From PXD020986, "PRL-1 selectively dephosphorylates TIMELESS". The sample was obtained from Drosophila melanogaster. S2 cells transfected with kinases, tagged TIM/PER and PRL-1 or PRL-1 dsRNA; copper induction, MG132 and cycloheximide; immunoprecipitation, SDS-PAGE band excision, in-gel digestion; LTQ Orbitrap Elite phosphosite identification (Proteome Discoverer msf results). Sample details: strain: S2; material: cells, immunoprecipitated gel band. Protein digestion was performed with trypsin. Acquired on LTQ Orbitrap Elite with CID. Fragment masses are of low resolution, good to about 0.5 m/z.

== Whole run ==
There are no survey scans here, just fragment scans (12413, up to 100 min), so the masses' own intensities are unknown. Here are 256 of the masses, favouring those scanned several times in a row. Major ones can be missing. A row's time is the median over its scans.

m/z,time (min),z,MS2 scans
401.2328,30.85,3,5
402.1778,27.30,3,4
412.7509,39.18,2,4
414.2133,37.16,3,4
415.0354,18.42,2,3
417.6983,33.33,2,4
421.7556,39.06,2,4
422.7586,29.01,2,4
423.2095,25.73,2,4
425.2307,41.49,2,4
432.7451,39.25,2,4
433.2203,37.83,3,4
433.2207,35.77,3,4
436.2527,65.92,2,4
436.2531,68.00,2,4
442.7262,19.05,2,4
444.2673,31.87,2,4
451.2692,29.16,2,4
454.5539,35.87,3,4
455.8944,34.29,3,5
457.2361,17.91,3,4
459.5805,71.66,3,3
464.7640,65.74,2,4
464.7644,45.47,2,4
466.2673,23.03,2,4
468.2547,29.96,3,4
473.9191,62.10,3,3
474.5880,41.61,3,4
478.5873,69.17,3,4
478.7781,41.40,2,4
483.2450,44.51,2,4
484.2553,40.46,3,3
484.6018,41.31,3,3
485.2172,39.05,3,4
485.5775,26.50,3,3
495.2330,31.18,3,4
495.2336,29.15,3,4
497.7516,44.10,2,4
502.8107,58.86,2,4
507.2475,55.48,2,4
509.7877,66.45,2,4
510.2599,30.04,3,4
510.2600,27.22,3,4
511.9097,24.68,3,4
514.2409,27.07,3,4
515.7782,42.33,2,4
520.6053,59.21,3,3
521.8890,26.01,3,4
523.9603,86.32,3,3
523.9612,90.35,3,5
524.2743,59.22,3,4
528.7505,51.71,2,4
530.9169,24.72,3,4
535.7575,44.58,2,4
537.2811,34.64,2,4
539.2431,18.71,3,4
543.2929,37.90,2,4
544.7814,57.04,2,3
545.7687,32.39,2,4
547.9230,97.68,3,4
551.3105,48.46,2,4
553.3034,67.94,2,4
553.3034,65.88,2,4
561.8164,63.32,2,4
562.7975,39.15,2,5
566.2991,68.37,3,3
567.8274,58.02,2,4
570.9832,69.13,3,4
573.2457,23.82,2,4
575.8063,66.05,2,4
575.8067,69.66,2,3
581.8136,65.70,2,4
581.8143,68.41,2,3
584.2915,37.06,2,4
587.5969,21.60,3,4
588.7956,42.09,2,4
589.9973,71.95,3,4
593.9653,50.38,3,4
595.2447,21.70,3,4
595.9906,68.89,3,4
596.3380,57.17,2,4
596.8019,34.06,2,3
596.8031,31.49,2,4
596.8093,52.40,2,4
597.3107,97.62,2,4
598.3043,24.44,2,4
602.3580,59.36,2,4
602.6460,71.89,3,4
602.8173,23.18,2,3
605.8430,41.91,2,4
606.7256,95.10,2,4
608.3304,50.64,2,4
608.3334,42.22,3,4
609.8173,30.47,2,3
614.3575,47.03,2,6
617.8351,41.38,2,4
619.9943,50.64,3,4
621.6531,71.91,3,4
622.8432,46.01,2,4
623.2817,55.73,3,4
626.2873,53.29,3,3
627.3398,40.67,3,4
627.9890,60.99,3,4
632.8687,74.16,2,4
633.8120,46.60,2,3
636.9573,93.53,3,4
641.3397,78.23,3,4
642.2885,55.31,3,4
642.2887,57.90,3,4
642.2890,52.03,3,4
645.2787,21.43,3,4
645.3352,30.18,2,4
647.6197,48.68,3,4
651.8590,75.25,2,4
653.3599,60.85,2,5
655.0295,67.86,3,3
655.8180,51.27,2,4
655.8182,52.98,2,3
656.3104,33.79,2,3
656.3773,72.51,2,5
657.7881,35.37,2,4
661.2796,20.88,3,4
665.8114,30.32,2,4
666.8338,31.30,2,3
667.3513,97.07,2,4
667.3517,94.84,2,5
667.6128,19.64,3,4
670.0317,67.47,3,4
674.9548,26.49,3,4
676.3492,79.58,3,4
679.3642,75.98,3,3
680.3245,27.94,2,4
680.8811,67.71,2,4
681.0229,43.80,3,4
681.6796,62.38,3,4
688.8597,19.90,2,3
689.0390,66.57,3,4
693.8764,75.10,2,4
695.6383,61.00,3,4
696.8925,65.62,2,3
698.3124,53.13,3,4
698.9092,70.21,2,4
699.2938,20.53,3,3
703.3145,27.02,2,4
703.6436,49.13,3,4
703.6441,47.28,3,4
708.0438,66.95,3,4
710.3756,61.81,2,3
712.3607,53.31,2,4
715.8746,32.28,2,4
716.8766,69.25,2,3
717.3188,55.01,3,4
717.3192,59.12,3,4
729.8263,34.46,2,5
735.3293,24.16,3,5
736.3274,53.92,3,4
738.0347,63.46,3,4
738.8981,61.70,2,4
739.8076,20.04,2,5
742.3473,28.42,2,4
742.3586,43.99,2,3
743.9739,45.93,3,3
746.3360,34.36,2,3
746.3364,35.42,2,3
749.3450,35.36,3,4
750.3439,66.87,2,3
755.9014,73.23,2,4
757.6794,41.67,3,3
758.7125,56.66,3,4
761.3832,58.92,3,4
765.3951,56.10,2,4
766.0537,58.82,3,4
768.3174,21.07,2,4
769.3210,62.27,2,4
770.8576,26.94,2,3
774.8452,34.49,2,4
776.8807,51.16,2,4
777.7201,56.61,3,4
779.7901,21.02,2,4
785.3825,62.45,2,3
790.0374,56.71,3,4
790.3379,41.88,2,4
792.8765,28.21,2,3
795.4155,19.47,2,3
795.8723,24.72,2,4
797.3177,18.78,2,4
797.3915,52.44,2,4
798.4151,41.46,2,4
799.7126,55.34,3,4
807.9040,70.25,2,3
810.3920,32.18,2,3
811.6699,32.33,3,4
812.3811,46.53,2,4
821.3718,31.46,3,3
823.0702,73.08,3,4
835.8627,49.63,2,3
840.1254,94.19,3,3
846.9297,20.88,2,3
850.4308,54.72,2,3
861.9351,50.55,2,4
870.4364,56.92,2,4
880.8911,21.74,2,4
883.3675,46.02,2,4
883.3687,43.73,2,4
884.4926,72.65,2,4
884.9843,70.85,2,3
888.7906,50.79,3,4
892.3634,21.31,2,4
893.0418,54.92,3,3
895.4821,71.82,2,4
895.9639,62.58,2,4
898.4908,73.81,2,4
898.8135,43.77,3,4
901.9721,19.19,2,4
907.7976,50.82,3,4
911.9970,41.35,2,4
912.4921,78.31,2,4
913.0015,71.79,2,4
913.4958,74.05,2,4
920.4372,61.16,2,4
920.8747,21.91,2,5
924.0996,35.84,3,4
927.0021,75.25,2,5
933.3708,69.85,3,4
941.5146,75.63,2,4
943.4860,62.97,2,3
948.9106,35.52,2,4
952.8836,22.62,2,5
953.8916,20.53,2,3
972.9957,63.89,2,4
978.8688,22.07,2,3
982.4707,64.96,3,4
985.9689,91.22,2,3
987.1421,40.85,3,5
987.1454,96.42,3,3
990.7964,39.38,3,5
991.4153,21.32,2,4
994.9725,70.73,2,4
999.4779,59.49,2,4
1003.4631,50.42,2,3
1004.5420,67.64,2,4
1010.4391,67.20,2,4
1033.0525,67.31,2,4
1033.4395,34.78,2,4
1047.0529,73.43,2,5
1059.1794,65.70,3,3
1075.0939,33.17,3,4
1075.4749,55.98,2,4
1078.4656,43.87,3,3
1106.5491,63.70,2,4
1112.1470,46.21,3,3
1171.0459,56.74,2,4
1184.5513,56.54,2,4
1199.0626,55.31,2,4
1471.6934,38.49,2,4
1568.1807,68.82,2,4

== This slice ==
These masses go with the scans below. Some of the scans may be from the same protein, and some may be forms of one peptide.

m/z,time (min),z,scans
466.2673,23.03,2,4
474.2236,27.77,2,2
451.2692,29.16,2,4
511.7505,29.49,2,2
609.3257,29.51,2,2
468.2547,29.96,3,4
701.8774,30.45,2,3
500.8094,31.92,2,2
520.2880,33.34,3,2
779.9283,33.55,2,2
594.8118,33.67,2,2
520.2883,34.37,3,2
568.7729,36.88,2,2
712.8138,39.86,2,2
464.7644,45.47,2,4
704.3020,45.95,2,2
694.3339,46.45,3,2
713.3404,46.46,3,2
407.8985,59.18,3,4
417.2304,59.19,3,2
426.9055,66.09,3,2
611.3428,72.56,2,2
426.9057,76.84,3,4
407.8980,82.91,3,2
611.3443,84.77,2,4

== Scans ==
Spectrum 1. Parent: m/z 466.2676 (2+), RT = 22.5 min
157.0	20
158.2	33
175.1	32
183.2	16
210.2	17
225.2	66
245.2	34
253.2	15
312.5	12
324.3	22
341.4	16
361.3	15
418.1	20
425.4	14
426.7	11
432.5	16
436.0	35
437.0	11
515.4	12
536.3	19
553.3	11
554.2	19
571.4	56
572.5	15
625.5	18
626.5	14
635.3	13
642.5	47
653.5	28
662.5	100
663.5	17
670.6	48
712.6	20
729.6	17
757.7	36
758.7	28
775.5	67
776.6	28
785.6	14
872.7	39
Peak assignments:
mz,ion
175.1,y1 +R
361.3,y3 +VS
662.5,y6 +AET
775.5,y7 +L
341.4,b3 +RLA
571.4,b5 +ET
670.6,b6 +V
757.7,b7 +S
253.2,b2-NH3
324.3,b3-NH3
553.3,b5-H2O
653.5,b6-NH3
572.5,b5 iso1
663.5,y6 iso1
776.6,y7 iso1
Proposed peptide: RLAETVSR
Estimated probability: 0.99
Protein: Period circadian protein (per, P07663)

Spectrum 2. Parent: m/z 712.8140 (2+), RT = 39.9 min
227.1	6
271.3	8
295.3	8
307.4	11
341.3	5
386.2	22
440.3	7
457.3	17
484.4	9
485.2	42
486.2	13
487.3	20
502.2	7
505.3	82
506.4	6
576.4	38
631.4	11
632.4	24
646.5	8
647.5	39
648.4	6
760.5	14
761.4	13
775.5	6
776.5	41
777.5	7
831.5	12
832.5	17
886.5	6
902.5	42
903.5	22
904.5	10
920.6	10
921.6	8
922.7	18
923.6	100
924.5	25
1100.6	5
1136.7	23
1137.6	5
Peak assignments:
mz,ion
307.4,y2 +C[Carbamidomethyl]K
505.3,y4 +PT
576.4,y5 +A
647.5,y6 +A
776.5,y7 +E
923.6,y8 +F
1136.7,y10 +NV
502.2,b4
920.6,b8
487.3,y4-H2O
271.3,b2-H2O
386.2,b3-NH3
484.4,b4-H2O
485.2,b4-NH3
631.4,b5-H2O
632.4,b5-NH3
760.5,b6-H2O
831.5,b7-H2O
832.5,b7-NH3
902.5,b8-H2O
1100.6,b10-H2O
486.2,b4-NH3 iso1
506.4,y4 iso1
648.4,y6 iso1
777.5,y7 iso1
924.5,y8 iso1
1137.6,y10 iso1
Proposed peptide: QC[Carbamidomethyl]NVFEAAPTC[Carbamidomethyl]K
Estimated probability: 0.99
Protein: Period circadian protein (per, P07663)

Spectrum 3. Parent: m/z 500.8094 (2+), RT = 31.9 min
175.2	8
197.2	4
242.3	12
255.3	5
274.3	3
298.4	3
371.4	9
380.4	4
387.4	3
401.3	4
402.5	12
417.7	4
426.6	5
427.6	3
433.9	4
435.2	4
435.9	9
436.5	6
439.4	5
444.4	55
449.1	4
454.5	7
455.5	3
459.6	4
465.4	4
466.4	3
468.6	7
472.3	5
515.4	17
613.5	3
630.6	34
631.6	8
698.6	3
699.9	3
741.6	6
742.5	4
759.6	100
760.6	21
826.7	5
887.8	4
Peak assignments:
mz,ion
175.2,y1 +R
402.5,y3 +VK
515.4,y4 +I
630.6,y5 +D
759.6,y6 +E
380.4,y6++
887.8,y7 +K
444.4,y7++
242.3,b2 +IK
371.4,b3 +E
698.6,b6 +DIV
826.7,b7 +K
613.5,y5-NH3
741.6,y6-H2O
631.6,y5 iso1
760.6,y6 iso1
Proposed peptide: IKEDIVKR
Estimated probability: 0.98
Protein: Period circadian protein (per, P07663)

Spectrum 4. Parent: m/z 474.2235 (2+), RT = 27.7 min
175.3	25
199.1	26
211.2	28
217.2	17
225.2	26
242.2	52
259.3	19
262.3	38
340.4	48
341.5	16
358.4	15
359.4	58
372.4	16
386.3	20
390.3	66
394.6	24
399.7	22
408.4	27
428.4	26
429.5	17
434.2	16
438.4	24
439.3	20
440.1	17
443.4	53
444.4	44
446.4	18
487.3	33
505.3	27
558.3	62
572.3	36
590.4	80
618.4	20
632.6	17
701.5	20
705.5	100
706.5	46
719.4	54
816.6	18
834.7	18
Peak assignments:
mz,ion
175.3,y1 +R
262.3,y2 +S
390.3,y3 +Q
590.4,y5 +EA
719.4,y6 +E
358.4,b3 +[Formyl]-ISE
487.3,b4 +E
558.3,b5 +A
211.2,b2-H2O
340.4,b3-H2O
Proposed peptide: [Formyl]-ISEEAQSR
Estimated probability: 0.80
Close rivals: IS[Formyl]EEAQSR (0.10)
Protein: Period circadian protein (per, P07663)

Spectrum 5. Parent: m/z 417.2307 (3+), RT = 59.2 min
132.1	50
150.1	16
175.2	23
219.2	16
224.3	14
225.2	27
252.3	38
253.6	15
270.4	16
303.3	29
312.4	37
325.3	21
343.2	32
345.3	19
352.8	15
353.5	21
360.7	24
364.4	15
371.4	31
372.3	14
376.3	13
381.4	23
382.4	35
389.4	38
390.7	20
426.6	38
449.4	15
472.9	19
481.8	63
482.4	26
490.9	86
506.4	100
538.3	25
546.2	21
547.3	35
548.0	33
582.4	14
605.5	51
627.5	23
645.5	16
Peak assignments:
mz,ion
175.2,y1 +R
312.4,y2 +H
449.4,y3 +H
225.2,y3++
506.4,y4 +G
605.5,y5 +V
303.3,y5++
352.8,y6++ +V
426.6,y7++ +F
490.9,y8++ +E
547.3,y9++ +L
270.4,b2 +[Formyl]-KL
645.5,b5 +EFV
252.3,b2-H2O
381.4,b3-H2O
371.4,a3
Proposed peptide: [Formyl]-KLEFVVGHHR
Estimated probability: 0.75
Close rivals: K[Formyl]LEFVVGHHR (0.15)
Protein: Period circadian protein (per, P07663)

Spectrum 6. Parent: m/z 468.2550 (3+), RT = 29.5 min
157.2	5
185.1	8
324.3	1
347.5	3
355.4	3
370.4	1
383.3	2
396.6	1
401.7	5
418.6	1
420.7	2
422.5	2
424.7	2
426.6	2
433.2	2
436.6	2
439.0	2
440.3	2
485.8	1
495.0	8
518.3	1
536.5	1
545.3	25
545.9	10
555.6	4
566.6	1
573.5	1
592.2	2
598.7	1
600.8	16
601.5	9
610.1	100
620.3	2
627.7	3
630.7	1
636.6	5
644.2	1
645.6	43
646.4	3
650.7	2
Peak assignments:
mz,ion
347.5,y3 +TVK
495.0,y9++
545.3,y10++ +T
610.1,y11++ +E
645.6,y12++ +A
185.1,b2 +LA
601.5,b6
436.6,y8-H2O++
600.8,y11-H2O++
636.6,y12-H2O++
157.2,a2
Proposed peptide: LAETVSRPSDTVK
Estimated probability: 0.99
Protein: Period circadian protein (per, P07663)

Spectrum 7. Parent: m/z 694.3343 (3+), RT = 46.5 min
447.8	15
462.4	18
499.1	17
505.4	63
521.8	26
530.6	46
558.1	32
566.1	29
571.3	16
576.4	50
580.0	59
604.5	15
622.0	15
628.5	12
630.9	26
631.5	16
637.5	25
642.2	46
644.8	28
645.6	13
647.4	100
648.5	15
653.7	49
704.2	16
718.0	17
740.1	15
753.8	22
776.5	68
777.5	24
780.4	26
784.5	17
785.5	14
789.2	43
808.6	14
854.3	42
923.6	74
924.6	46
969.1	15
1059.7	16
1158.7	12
Relative to scan 2, the neutral mass is about 656.37 Da heavier. The peaks in common include that scan's y4, y5, y6, y7 and y8. Shifted by that mass: scan 2's b4 to 1158.7 (b10 here).
Peak assignments:
mz,ion
505.4,y4
576.4,y5 +A
647.4,y6 +A
776.5,y7 +E
923.6,y8 +F
462.4,y8++
854.3,y15++
1059.7,b9
530.6,b9++
1158.7,b10 +V
580.0,b10++
653.7,b11++ +F
718.0,b12++ +E
753.8,b13++ +A
789.2,b14++ +A
648.5,y6 iso1
777.5,y7 iso1
924.6,y8 iso1
Proposed peptide: VFQGPKQC[Carbamidomethyl]NVFEAAPTC[Carbamidomethyl]K
Estimated probability: 0.90
Protein: Period circadian protein (per, P07663)

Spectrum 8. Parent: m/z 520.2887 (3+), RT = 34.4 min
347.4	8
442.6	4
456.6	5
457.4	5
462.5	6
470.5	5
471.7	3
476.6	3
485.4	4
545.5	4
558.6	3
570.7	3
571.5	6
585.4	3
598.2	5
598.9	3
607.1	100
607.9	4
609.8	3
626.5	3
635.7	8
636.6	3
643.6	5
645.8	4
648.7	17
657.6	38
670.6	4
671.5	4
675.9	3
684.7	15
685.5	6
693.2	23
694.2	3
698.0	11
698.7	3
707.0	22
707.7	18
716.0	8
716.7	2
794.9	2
Peak assignments:
mz,ion
347.4,y3 +TVK
462.5,y4 +D
545.5,y10++
470.5,b4
571.5,b5 +T
670.6,b6 +V
607.1,b11++
657.6,b12++ +T
707.0,b13++ +V
693.2,y13-H2O++
648.7,b12-H2O++
698.0,b13-H2O++
Proposed peptide: RLAETVSRPSDTVK
Estimated probability: 0.99
Protein: Period circadian protein (per, P07663)

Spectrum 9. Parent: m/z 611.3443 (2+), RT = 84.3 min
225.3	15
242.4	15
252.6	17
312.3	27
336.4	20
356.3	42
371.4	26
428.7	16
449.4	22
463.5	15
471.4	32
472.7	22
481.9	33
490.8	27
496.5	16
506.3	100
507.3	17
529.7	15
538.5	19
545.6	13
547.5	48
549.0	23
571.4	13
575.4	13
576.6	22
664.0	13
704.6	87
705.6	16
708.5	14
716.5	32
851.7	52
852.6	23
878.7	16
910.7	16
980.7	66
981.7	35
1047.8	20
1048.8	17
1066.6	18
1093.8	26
Peak assignments:
mz,ion
312.3,y2 +HR
449.4,y3 +H
506.3,y4 +G
704.6,y6 +VV
851.7,y7 +F
980.7,y8 +E
490.8,y8++
1093.8,y9 +L
547.5,y9++
242.4,b2 +KL
371.4,b3 +E
716.5,b6 +FVV
910.7,b8 +GH
1047.8,b9 +H
538.5,y9-H2O++
225.3,b2-NH3
507.3,y4 iso1
705.6,y6 iso1
852.6,y7 iso1
981.7,y8 iso1
1048.8,b9 iso1
Proposed peptide: KLEFVVGHHR
Estimated probability: 0.99
Protein: Period circadian protein (per, P07663)

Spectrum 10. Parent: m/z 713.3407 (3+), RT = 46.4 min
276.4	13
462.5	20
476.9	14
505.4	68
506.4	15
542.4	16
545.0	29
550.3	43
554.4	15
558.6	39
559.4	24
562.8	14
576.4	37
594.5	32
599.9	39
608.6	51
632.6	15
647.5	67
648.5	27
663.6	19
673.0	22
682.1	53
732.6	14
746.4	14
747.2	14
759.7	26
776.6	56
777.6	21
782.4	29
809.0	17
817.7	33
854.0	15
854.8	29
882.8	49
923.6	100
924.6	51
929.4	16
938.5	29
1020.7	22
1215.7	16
Relative to scan 7, the neutral mass is about 57.02 Da heavier. The peaks in common include scan 7's y4, y5, y6, y7, y8 and y8++. Shifted by that mass, divided by the ion's charge: that scan's b10 to 1215.7, b10++ to 608.6, b11++ to 682.1, b12++ to 746.4, b14++ to 817.7.
Peak assignments:
mz,ion
505.4,y4
576.4,y5 +A
647.5,y6 +A
776.6,y7 +E
923.6,y8 +F
462.5,y8++
854.0,y14++
882.8,y15++ +G
1215.7,b10
608.6,b10++
682.1,b11++ +F
746.4,b12++ +E
817.7,b14++ +AA
673.0,b11-H2O++
506.4,y4 iso1
648.5,y6 iso1
777.6,y7 iso1
924.6,y8 iso1
Proposed peptide: VFQGPK[Carbamidomethyl]QC[Carbamidomethyl]NVFEAAPTC[Carbamidomethyl]K
Estimated probability: 0.60
Close rivals: [Carbamidomethyl]-VFQGPKQC[Carbamidomethyl]NVFEAAPTC[Carbamidomethyl]K (0.10)
Protein: Period circadian protein (per, P07663), if the peptide is right

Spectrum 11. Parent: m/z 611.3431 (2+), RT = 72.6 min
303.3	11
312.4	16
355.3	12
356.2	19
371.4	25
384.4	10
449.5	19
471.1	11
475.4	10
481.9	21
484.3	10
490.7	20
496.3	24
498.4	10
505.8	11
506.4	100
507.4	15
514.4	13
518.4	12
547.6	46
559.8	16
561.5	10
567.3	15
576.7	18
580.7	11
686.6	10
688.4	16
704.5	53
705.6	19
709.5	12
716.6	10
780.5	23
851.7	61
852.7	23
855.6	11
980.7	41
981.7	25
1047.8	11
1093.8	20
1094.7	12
The same precursor as scan 9, but 12 min earlier. The peaks in common include that scan's y2, y3, y4, y6, y7, y8, y9 and y9++.
Peak assignments:
mz,ion
312.4,y2 +HR
449.5,y3 +H
506.4,y4 +G
303.3,y5++ +V
704.5,y6 +V
851.7,y7 +F
980.7,y8 +E
1093.8,y9 +L
547.6,y9++
371.4,b3 +KLE
518.4,b4 +F
716.6,b6 +VV
1047.8,b9 +GHH
507.4,y4 iso1
705.6,y6 iso1
852.7,y7 iso1
981.7,y8 iso1
1094.7,y9 iso1
Proposed peptide: KLEFVVGHHR
Estimated probability: 0.99
Protein: Period circadian protein (per, P07663)

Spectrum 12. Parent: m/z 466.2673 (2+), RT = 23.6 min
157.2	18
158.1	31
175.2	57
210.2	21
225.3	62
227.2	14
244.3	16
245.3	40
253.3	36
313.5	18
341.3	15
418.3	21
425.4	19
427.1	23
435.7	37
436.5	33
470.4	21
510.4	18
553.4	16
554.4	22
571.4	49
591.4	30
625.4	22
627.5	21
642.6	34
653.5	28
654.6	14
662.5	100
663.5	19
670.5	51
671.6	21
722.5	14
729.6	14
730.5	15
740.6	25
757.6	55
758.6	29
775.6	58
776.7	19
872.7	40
Same precursor as scan 1. Recurring here: that scan's b3, b5, b6, b7, y1, y6 and y7.
Peak assignments:
mz,ion
175.2,y1 +R
591.4,y5
662.5,y6 +A
775.6,y7 +L
341.3,b3 +RLA
470.4,b4 +E
571.4,b5 +T
670.5,b6 +V
757.6,b7 +S
157.2,y1-H2O
244.3,y2-H2O
245.3,y2-NH3
253.3,b2-NH3
553.4,b5-H2O
554.4,b5-NH3
653.5,b6-NH3
740.6,b7-NH3
313.5,a3
654.6,b6-NH3 iso1
663.5,y6 iso1
671.6,b6 iso1
776.7,y7 iso1
Proposed peptide: RLAETVSR
Estimated probability: 0.99
Protein: Period circadian protein (per, P07663)

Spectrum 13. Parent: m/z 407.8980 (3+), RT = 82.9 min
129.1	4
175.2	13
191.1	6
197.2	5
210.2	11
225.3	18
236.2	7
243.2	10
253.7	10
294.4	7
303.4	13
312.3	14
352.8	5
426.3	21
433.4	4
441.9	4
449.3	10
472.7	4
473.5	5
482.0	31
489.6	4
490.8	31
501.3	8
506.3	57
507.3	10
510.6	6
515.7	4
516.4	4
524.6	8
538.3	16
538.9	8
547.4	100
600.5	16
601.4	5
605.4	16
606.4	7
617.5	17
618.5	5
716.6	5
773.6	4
The same neutral mass as scan 11, at another charge, but 10 min later. The peaks in common include that scan's b6, y2, y3, y4, y5++ and y9++.
Peak assignments:
mz,ion
175.2,y1 +R
312.3,y2 +H
449.3,y3 +H
506.3,y4 +G
253.7,y4++
605.4,y5 +V
303.4,y5++
352.8,y6++ +V
426.3,y7++ +F
490.8,y8++ +E
547.4,y9++ +L
617.5,b5
716.6,b6 +V
773.6,b7 +G
524.6,b9++ +HH
482.0,y8-H2O++
538.3,y9-H2O++
501.3,b4-NH3
225.3,b2-NH3 or y3++
507.3,y4 iso1
606.4,y5 iso1
618.5,b5 iso1
Proposed peptide: KLEFVVGHHR
Estimated probability: 0.99
Protein: Period circadian protein (per, P07663)

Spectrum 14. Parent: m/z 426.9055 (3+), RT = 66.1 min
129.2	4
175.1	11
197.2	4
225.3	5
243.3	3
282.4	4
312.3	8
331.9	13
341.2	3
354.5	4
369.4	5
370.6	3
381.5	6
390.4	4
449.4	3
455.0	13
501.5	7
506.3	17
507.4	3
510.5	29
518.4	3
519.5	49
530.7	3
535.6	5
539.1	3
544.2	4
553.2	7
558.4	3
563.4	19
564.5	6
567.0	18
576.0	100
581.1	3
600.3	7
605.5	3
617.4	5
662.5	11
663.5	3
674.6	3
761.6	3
Peak assignments:
mz,ion
175.1,y1 +R
312.3,y2 +H
506.3,y3 +H[Carbamidomethyl]
563.4,y4 +G
662.5,y5 +V
331.9,y5++
761.6,y6 +V
381.5,y6++
455.0,y7++ +F
519.5,y8++ +E
576.0,y9++ +L
518.4,b4
617.4,b5 +V
510.5,y8-H2O++
567.0,y9-H2O++
225.3,b2-NH3
507.4,y3 iso1
564.5,y4 iso1
663.5,y5 iso1
Proposed peptide: KLEFVVGH[Carbamidomethyl]HR
Estimated probability: 0.40
Close rivals: KLEFVVGHH[Carbamidomethyl]R (0.35)
Protein: Period circadian protein (per, P07663), if the peptide is right

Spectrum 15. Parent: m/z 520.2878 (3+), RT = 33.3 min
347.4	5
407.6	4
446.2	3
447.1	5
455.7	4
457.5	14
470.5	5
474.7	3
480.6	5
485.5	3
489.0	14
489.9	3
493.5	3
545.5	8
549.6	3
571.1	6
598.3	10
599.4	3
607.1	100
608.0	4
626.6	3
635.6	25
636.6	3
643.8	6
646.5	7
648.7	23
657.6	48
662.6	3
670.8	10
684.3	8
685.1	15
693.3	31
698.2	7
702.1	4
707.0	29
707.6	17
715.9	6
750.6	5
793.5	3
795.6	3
The same precursor as scan 8. The peaks in common include scan 8's b4, b6, b11++, b12++, b13++, y3 and y10++.
Peak assignments:
mz,ion
347.4,y3 +TVK
646.5,y6 +PSD
545.5,y10++
702.1,y13++ +LAE
470.5,b4
670.8,b6 +TV
457.5,b8++ +SR
607.1,b11++ +PSD
657.6,b12++ +T
707.0,b13++ +V
648.7,b12-H2O++
Proposed peptide: RLAETVSRPSDTVK
Estimated probability: 0.99
Protein: Period circadian protein (per, P07663)

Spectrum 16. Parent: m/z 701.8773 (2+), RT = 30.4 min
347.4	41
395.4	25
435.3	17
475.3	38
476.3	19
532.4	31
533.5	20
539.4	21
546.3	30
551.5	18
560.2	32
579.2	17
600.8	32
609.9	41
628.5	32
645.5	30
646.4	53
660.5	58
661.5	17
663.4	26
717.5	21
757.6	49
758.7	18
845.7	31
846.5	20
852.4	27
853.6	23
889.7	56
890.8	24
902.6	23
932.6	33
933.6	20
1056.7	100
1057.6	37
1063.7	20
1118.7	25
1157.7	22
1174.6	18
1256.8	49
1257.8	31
The same neutral mass as scan 6, at another charge. Recurring here: that scan's y3, y11++ and y12++.
Peak assignments:
mz,ion
347.4,y3 +TVK
646.4,y6 +PSD
889.7,y8 +SR
609.9,y11++ +ETV
645.5,y12++ +A
757.6,b7
1056.7,b10 +PSD
1157.7,b11 +T
1256.8,b12 +V
758.7,b7 iso1
890.8,y8 iso1
1057.6,b10 iso1
1257.8,b12 iso1
Proposed peptide: LAETVSRPSDTVK
Estimated probability: 0.99
Protein: Period circadian protein (per, P07663)

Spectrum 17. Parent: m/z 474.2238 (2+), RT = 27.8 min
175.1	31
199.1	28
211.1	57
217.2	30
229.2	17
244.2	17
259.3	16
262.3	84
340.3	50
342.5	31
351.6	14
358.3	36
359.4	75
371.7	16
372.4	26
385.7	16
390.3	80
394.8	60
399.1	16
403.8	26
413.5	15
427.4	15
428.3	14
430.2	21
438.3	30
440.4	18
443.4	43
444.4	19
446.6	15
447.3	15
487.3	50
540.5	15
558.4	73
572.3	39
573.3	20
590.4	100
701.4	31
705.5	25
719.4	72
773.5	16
Peak assignments:
mz,ion
175.1,y1 +R
262.3,y2 +S
390.3,y3 +Q
590.4,y5 +EA
719.4,y6 +E
403.8,y7++ +S
229.2,b2 +[Formyl]-IS
358.3,b3 +E
487.3,b4 +E
558.4,b5 +A
773.5,b7 +QS
244.2,y2-H2O
211.1,b2-H2O
340.3,b3-H2O
Proposed peptide: [Formyl]-ISEEAQSR
Estimated probability: 0.90
Protein: Period circadian protein (per, P07663)

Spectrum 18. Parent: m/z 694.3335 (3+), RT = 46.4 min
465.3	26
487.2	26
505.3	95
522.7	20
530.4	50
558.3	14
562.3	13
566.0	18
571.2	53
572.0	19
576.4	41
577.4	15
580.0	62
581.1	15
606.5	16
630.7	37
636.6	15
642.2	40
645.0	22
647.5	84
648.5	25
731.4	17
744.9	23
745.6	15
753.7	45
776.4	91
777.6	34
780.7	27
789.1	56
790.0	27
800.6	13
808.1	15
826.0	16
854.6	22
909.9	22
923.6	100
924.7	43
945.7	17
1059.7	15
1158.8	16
Same precursor as scan 7 and at about the same time. The peaks in common include that scan's b10++, b13++, b14++, y4, y5, y6, y7 and y8.
Peak assignments:
mz,ion
505.3,y4
576.4,y5 +A
647.5,y6 +A
776.4,y7 +E
923.6,y8 +F
945.7,b8
530.4,b9++ +N
580.0,b10++ +V
753.7,b13++ +FEA
789.1,b14++ +A
487.2,y4-H2O
558.3,y5-H2O
577.4,y5 iso1
648.5,y6 iso1
777.6,y7 iso1
924.7,y8 iso1
Proposed peptide: VFQGPKQC[Carbamidomethyl]NVFEAAPTC[Carbamidomethyl]K
Estimated probability: 0.90
Protein: Period circadian protein (per, P07663)

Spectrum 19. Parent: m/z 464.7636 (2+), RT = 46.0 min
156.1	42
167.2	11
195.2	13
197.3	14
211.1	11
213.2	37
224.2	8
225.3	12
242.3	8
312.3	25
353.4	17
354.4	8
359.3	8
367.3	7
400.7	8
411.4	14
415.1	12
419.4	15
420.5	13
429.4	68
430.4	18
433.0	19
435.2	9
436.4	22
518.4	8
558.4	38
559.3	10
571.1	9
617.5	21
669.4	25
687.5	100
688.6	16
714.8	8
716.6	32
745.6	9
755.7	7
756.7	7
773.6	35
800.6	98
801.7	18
Relative to scan 11, this peptide measures about 293.16 Da lighter. Recurring here: scan 11's b4 and b6. Moved by the same mass: scan 11's y3 to 156.1 (y1 here), y4 to 213.2 (y2 here), y6 to 411.4 (y4 here), y7 to 558.4 (y5 here), y8 to 687.5 (y6 here).
Peak assignments:
mz,ion
156.1,y1 +H
213.2,y2 +G
312.3,y3 +V
411.4,y4 +V
558.4,y5 +F
687.5,y6 +E
800.6,y7 +L
242.3,b2 +KL
518.4,b4 +EF
617.5,b5 +V
716.6,b6 +V
773.6,b7 +G
195.2,y2-H2O
669.4,y6-H2O
225.3,b2-NH3
353.4,b3-H2O
755.7,b7-H2O
745.6,a7
559.3,y5 iso1
688.6,y6 iso1
801.7,y7 iso1
Proposed peptide: KLEFVVGH
Estimated probability: 0.99
Protein: Period circadian protein (per, P07663)

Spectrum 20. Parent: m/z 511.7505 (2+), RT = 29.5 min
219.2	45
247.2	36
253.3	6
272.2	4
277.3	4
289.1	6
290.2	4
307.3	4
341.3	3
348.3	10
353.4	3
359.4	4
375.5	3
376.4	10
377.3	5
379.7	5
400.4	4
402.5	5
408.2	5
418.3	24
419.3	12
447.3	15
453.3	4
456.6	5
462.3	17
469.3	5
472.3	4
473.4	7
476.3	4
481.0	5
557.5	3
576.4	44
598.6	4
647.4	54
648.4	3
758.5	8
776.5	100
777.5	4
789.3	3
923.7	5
Compared with scan 2, this peptide measures about 402.13 Da lighter. Recurring here: scan 2's y2, y5, y6, y7 and y8.
Peak assignments:
mz,ion
307.3,y2 +C[Carbamidomethyl]K
408.2,y3 +T
253.3,y4++ +P
576.4,y5 +A
647.4,y6 +A
776.5,y7 +E
923.7,y8 +F
462.3,y8++
247.2,b2 +VF
376.4,b3 +E
447.3,b4 +A
758.5,y7-H2O
219.2,a2
348.3,a3
648.4,y6 iso1
777.5,y7 iso1
Proposed peptide: VFEAAPTC[Carbamidomethyl]K
Estimated probability: 0.98
Protein: Period circadian protein (per, P07663)

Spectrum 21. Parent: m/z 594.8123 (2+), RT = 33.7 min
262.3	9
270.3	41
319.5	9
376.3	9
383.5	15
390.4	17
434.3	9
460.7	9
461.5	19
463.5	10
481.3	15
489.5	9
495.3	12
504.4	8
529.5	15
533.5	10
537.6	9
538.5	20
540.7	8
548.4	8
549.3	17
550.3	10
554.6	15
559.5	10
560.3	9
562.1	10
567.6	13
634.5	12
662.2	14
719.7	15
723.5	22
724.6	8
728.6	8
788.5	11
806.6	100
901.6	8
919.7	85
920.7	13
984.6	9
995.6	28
Relative to scan 17, the neutral mass is about 241.18 Da heavier. Shared peaks include that scan's y2, y3 and y6. Moved by the same mass: scan 17's b4 to 728.6 (b6 here).
Peak assignments:
mz,ion
262.3,y2 +SR
390.4,y3 +Q
461.5,y4 +A
719.7,y6 +EE
806.6,y7 +S
919.7,y8 +I
460.7,y8++
538.5,y9++ +K[Formyl]
270.3,b2 +LK[Formyl]
383.5,b3 +I
728.6,b6 +SEE
788.5,y7-H2O
901.6,y8-H2O
920.7,y8 iso1
Proposed peptide: LK[Formyl]ISEEAQSR
Estimated probability: 0.75
Close rivals: [Formyl]-LKISEEAQSR (0.15)
Protein: Period circadian protein (per, P07663)

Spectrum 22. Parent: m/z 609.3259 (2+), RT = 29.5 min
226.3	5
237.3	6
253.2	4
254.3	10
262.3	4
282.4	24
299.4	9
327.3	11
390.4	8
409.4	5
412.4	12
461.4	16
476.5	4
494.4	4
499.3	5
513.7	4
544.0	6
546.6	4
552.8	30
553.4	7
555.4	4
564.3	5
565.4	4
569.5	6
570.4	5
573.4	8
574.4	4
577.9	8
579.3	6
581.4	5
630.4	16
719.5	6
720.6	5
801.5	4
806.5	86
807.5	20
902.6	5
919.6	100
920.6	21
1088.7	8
Against scan 17, the neutral mass is about 270.20 Da heavier. Shared peaks include scan 17's y2, y3 and y6. Moved by the same mass: scan 17's b2 to 499.3 (b4 here).
Peak assignments:
mz,ion
262.3,y2 +SR
390.4,y3 +Q
461.4,y4 +A
719.5,y6 +EE
806.5,y7 +S
919.6,y8 +I
552.8,y9++ +K[Carbamidomethyl]
299.4,b2 +LK[Carbamidomethyl]
412.4,b3 +I
499.3,b4 +S
573.4,y5-NH3
902.6,y8-NH3
544.0,y9-H2O++
282.4,b2-NH3
574.4,y5-NH3 iso1
807.5,y7 iso1
920.6,y8 iso1
Proposed peptide: LK[Carbamidomethyl]ISEEAQSR
Estimated probability: 0.80
Close rivals: [Carbamidomethyl]-LKISEEAQSR (0.10)
Protein: Period circadian protein (per, P07663)

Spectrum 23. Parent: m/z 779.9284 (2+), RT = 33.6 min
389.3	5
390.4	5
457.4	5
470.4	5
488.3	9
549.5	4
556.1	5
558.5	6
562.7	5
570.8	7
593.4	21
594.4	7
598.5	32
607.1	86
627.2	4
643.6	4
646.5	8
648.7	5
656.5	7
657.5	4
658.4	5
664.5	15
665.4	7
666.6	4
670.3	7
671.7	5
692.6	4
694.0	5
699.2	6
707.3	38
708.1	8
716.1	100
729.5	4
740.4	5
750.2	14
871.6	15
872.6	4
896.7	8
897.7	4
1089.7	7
Same neutral mass as scan 15, in a different charge state and at about the same time. Shared peaks include that scan's b4, b6, b11++, b13++ and y6.
Peak assignments:
mz,ion
549.5,y5
646.5,y6 +P
1089.7,y10
470.4,b4
670.3,b6 +TV
607.1,b11++
707.3,b13++ +TV
871.6,y8-H2O
740.4,b7-NH3
896.7,b8-NH3
729.5,a7
897.7,b8-NH3 iso1
Proposed peptide: RLAETVSRPSDTVK
Estimated probability: 0.99
Protein: Period circadian protein (per, P07663)

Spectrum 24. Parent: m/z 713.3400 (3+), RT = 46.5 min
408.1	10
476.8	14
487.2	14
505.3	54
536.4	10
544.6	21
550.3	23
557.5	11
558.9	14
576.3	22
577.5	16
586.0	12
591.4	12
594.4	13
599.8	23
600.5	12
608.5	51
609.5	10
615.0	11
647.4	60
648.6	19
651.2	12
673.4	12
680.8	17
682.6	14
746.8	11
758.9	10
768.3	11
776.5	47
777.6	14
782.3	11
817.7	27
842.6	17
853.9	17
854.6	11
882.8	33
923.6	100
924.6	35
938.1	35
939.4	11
Peak assignments:
mz,ion
505.3,y4
576.3,y5 +A
647.4,y6 +A
776.5,y7 +E
923.6,y8 +F
853.9,y15++
842.6,b7
558.9,b9++ +C[Carbamidomethyl]N
608.5,b10++ +V
746.8,b12++ +FE
782.3,b13++ +A
817.7,b14++ +A
648.6,y6 iso1
777.6,y7 iso1
924.6,y8 iso1
Proposed peptide: [Carbamidomethyl]-VFQGPKQC[Carbamidomethyl]NVFEAAPTC[Carbamidomethyl]K
Estimated probability: 0.40
Close rivals: VFQGPK[Carbamidomethyl]QC[Carbamidomethyl]NVFEAAPTC[Carbamidomethyl]K (0.25)
Protein: Period circadian protein (per, P07663), if the peptide is right

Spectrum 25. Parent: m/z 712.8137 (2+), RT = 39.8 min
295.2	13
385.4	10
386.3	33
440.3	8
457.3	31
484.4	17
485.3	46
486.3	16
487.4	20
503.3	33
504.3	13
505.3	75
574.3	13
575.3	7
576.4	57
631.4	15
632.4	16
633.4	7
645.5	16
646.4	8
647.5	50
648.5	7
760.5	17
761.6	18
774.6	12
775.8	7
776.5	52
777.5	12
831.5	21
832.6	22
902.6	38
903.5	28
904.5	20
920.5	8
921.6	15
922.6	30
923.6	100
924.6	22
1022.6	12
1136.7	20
The same precursor as scan 2 and at about the same time. Recurring here: that scan's b8, y4, y5, y6, y7, y8 and y10.
Peak assignments:
mz,ion
505.3,y4
576.4,y5 +A
647.5,y6 +A
776.5,y7 +E
923.6,y8 +F
1022.6,y9 +V
1136.7,y10 +N
920.5,b8
487.4,y4-H2O
385.4,b3-H2O
386.3,b3-NH3
484.4,b4-H2O
485.3,b4-NH3
631.4,b5-H2O
632.4,b5-NH3
760.5,b6-H2O
831.5,b7-H2O
902.6,b8-H2O
486.3,b4-NH3 iso1
633.4,b5-NH3 iso1
648.5,y6 iso1
777.5,y7 iso1
924.6,y8 iso1
Proposed peptide: QC[Carbamidomethyl]NVFEAAPTC[Carbamidomethyl]K
Estimated probability: 0.99
Protein: Period circadian protein (per, P07663)

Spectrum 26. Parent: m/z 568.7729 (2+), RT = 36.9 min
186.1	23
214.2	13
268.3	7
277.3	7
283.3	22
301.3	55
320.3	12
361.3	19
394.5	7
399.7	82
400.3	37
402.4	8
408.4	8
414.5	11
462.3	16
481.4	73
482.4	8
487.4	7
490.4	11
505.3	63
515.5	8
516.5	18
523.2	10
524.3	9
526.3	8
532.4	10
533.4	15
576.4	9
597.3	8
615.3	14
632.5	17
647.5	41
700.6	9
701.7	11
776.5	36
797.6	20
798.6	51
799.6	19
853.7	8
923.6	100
Relative to scan 20, this peptide measures about 114.04 Da heavier. Shared peaks include that scan's y3, y5, y6, y7 and y8. Moved by the same mass: that scan's b2 to 361.3 (b3 here), b3 to 490.4 (b4 here).
Peak assignments:
mz,ion
408.4,y3 +TC[Carbamidomethyl]K
505.3,y4 +P
576.4,y5 +A
647.5,y6 +A
776.5,y7 +E
923.6,y8 +F
214.2,b2 +NV
361.3,b3 +F
490.4,b4 +E
632.5,b6 +AA
487.4,y4-H2O
615.3,b6-NH3
186.1,a2
533.4,a5
462.3,a4 or y8++
Proposed peptide: NVFEAAPTC[Carbamidomethyl]K
Estimated probability: 0.99
Protein: Period circadian protein (per, P07663)

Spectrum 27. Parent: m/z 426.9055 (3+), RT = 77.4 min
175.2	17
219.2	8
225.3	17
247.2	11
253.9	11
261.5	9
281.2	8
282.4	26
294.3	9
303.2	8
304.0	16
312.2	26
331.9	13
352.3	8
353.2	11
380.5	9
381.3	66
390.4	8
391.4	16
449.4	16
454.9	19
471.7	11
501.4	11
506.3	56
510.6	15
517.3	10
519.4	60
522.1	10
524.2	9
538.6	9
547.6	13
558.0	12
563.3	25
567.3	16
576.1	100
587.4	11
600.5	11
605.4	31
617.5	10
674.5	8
Peak assignments:
mz,ion
175.2,y1 +R
312.2,y2 +H
506.3,y3 +H[Carbamidomethyl]
253.9,y3++
563.3,y4 +G
282.4,y4++
331.9,y5++ +V
381.3,y6++ +V
454.9,y7++ +F
519.4,y8++ +E
576.1,y9++ +L
617.5,b5
353.2,b3-H2O
Proposed peptide: KLEFVVGH[Carbamidomethyl]HR
Estimated probability: 0.40
Close rivals: KLE[Carbamidomethyl]FVVGHHR (0.05)
Protein: Period circadian protein (per, P07663), if the peptide is right

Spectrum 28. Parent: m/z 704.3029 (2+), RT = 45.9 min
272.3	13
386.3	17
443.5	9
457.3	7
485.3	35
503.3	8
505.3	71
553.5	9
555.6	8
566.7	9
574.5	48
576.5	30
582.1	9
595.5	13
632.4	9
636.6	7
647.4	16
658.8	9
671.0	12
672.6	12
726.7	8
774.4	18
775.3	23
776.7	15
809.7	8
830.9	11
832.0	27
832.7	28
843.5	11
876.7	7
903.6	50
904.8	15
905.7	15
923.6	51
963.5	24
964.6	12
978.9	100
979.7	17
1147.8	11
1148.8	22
Against scan 25, the neutral mass is about 17.02 Da lighter. Shared peaks include that scan's y4, y5, y6, y7 and y8. Moved by the same mass: that scan's b8 to 903.6.
Peak assignments:
mz,ion
505.3,y4
576.5,y5 +A
647.4,y6 +A
776.7,y7 +E
923.6,y8 +F
272.3,b2 +[Gln->pyro-Glu]-QC[Carbamidomethyl]
386.3,b3 +N
485.3,b4 +V
632.4,b5 +F
832.7,b7 +EA
903.6,b8 +A
905.7,y8-H2O
457.3,a4
904.8,b8 iso1
Proposed peptide: [Gln->pyro-Glu]-QC[Carbamidomethyl]NVFEAAPTC[Carbamidomethyl]K
Estimated probability: 0.99
Protein: Period circadian protein (per, P07663)

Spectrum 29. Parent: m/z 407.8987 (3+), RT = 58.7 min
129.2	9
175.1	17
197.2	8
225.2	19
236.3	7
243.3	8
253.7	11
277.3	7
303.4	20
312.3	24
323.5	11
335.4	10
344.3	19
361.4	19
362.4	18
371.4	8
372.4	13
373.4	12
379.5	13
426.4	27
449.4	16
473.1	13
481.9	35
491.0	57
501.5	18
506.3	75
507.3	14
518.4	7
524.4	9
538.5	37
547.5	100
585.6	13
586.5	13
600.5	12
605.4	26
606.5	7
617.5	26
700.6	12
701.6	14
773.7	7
Same neutral mass as scan 9, in a different charge state, but 26 min earlier. The peaks in common include that scan's b3, y2, y3, y4, y8++ and y9++.
Peak assignments:
mz,ion
175.1,y1 +R
312.3,y2 +H
449.4,y3 +H
506.3,y4 +G
253.7,y4++
605.4,y5 +V
303.4,y5++
426.4,y7++ +FV
491.0,y8++ +E
547.5,y9++ +L
371.4,b3 +KLE
518.4,b4 +F
617.5,b5 +V
773.7,b7 +VG
524.4,b9++ +HH
481.9,y8-H2O++
538.5,y9-H2O++
225.2,y3++ or b2-NH3
507.3,y4 iso1
606.5,y5 iso1
Proposed peptide: KLEFVVGHHR
Estimated probability: 0.99
Protein: Period circadian protein (per, P07663)

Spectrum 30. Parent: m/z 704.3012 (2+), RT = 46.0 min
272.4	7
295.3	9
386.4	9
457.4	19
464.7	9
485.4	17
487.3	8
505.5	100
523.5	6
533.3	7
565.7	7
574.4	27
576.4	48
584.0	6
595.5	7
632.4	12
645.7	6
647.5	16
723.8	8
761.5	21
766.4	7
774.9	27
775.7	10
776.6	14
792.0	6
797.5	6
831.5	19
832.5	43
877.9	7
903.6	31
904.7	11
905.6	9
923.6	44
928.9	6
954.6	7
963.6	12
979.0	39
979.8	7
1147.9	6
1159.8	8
The same precursor as scan 28 and at about the same time. The peaks in common include scan 28's b5, b7, b8, y4, y5, y6, y7 and y8.
Peak assignments:
mz,ion
505.5,y4
576.4,y5 +A
647.5,y6 +A
776.6,y7 +E
923.6,y8 +F
272.4,b2 +[Gln->pyro-Glu]-QC[Carbamidomethyl]
386.4,b3 +N
485.4,b4 +V
632.4,b5 +F
761.5,b6 +E
832.5,b7 +A
903.6,b8 +A
457.4,a4
904.7,b8 iso1
Proposed peptide: [Gln->pyro-Glu]-QC[Carbamidomethyl]NVFEAAPTC[Carbamidomethyl]K
Estimated probability: 0.99
Protein: Period circadian protein (per, P07663)

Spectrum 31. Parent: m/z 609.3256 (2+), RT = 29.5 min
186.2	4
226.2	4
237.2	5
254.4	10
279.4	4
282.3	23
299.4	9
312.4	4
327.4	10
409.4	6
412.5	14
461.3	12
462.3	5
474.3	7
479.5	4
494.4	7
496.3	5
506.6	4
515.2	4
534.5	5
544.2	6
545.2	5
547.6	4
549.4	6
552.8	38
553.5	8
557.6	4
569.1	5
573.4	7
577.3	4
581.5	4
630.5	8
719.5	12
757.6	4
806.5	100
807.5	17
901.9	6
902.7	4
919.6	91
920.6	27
Peak assignments:
mz,ion
461.3,y4
719.5,y6 +EE
806.5,y7 +S
919.6,y8 +I
552.8,y9++ +K[Carbamidomethyl]
299.4,b2 +LK[Carbamidomethyl]
412.5,b3 +I
757.6,b6 +SEE
573.4,y5-NH3
282.3,b2-NH3
462.3,y4 iso1
807.5,y7 iso1
920.6,y8 iso1
Proposed peptide: LK[Carbamidomethyl]ISEEAQSR
Estimated probability: 0.85
Close rivals: [Carbamidomethyl]-LKISEEAQSR (0.05)
Protein: Period circadian protein (per, P07663)

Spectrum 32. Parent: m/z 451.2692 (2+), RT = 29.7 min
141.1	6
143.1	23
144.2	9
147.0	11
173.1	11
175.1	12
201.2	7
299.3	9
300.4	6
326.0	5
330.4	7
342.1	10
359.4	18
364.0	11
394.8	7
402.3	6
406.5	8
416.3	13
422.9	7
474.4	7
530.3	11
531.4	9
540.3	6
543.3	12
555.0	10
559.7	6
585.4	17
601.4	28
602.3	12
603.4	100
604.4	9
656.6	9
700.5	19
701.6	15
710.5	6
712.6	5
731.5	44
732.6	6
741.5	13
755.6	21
Peak assignments:
mz,ion
359.4,y3 +IVK
474.4,y4 +D
603.4,y5 +E
394.8,y6++ +K[Carbamidomethyl]
299.3,b2 +IK[Carbamidomethyl]
543.3,b4 +ED
656.6,b5 +I
755.6,b6 +V
585.4,y5-H2O
604.4,y5 iso1
Proposed peptide: IK[Carbamidomethyl]EDIVK
Estimated probability: 0.45
Close rivals: [Carbamidomethyl]-IKEDIVK (0.25)
Protein: Period circadian protein (per, P07663), if the peptide is right

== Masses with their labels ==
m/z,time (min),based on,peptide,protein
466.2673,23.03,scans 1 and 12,RLAETVSR,per
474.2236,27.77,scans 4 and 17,[Formyl]-ISEEAQSR,per
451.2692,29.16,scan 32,IK[Carbamidomethyl]EDIVK (only a guess),"per, if the peptide is right"
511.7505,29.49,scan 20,VFEAAPTC[Carbamidomethyl]K,per
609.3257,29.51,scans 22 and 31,LK[Carbamidomethyl]ISEEAQSR (site uncertain),per
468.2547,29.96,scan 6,LAETVSRPSDTVK,per
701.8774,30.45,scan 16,LAETVSRPSDTVK,per
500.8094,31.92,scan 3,IKEDIVKR,per
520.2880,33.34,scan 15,RLAETVSRPSDTVK,per
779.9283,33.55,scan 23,RLAETVSRPSDTVK,per
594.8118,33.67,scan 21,LK[Formyl]ISEEAQSR (site uncertain),per
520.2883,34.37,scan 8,RLAETVSRPSDTVK,per
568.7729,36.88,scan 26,NVFEAAPTC[Carbamidomethyl]K,per
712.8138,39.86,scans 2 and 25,QC[Carbamidomethyl]NVFEAAPTC[Carbamidomethyl]K,per
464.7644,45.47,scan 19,KLEFVVGH,per
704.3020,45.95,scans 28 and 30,[Gln->pyro-Glu]-QC[Carbamidomethyl]NVFEAAPTC[Carbamidomethyl]K,per
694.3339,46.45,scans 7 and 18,VFQGPKQC[Carbamidomethyl]NVFEAAPTC[Carbamidomethyl]K,per
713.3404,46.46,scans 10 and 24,VFQGPK[Carbamidomethyl]QC[Carbamidomethyl]NVFEAAPTC[Carbamidomethyl]K (uncertain),"per, if the peptide is right"
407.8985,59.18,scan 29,KLEFVVGHHR,per
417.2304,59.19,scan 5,[Formyl]-KLEFVVGHHR (site uncertain),per
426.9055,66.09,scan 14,KLEFVVGH[Carbamidomethyl]HR (only a guess),"per, if the peptide is right"
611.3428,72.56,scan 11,KLEFVVGHHR,per
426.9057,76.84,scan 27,KLEFVVGH[Carbamidomethyl]HR (only a guess),"per, if the peptide is right"
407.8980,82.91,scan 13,KLEFVVGHHR,per
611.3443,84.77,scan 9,KLEFVVGHHR,per

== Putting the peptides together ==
- Scans 1, 2, 3, 4, 5, 6, 7, 8, 9, 11, 12, 13, 15, 16, 17, 18, 19, 20, 21, 22, 23, 25, 26, 28, 29, 30 and 31: 12 peptides of Period circadian protein (per, P07663). These scans cover residues 485-522 and 526-546 of its 1224 residues. Scans 10, 14, 24, 27 and 32 may belong here too.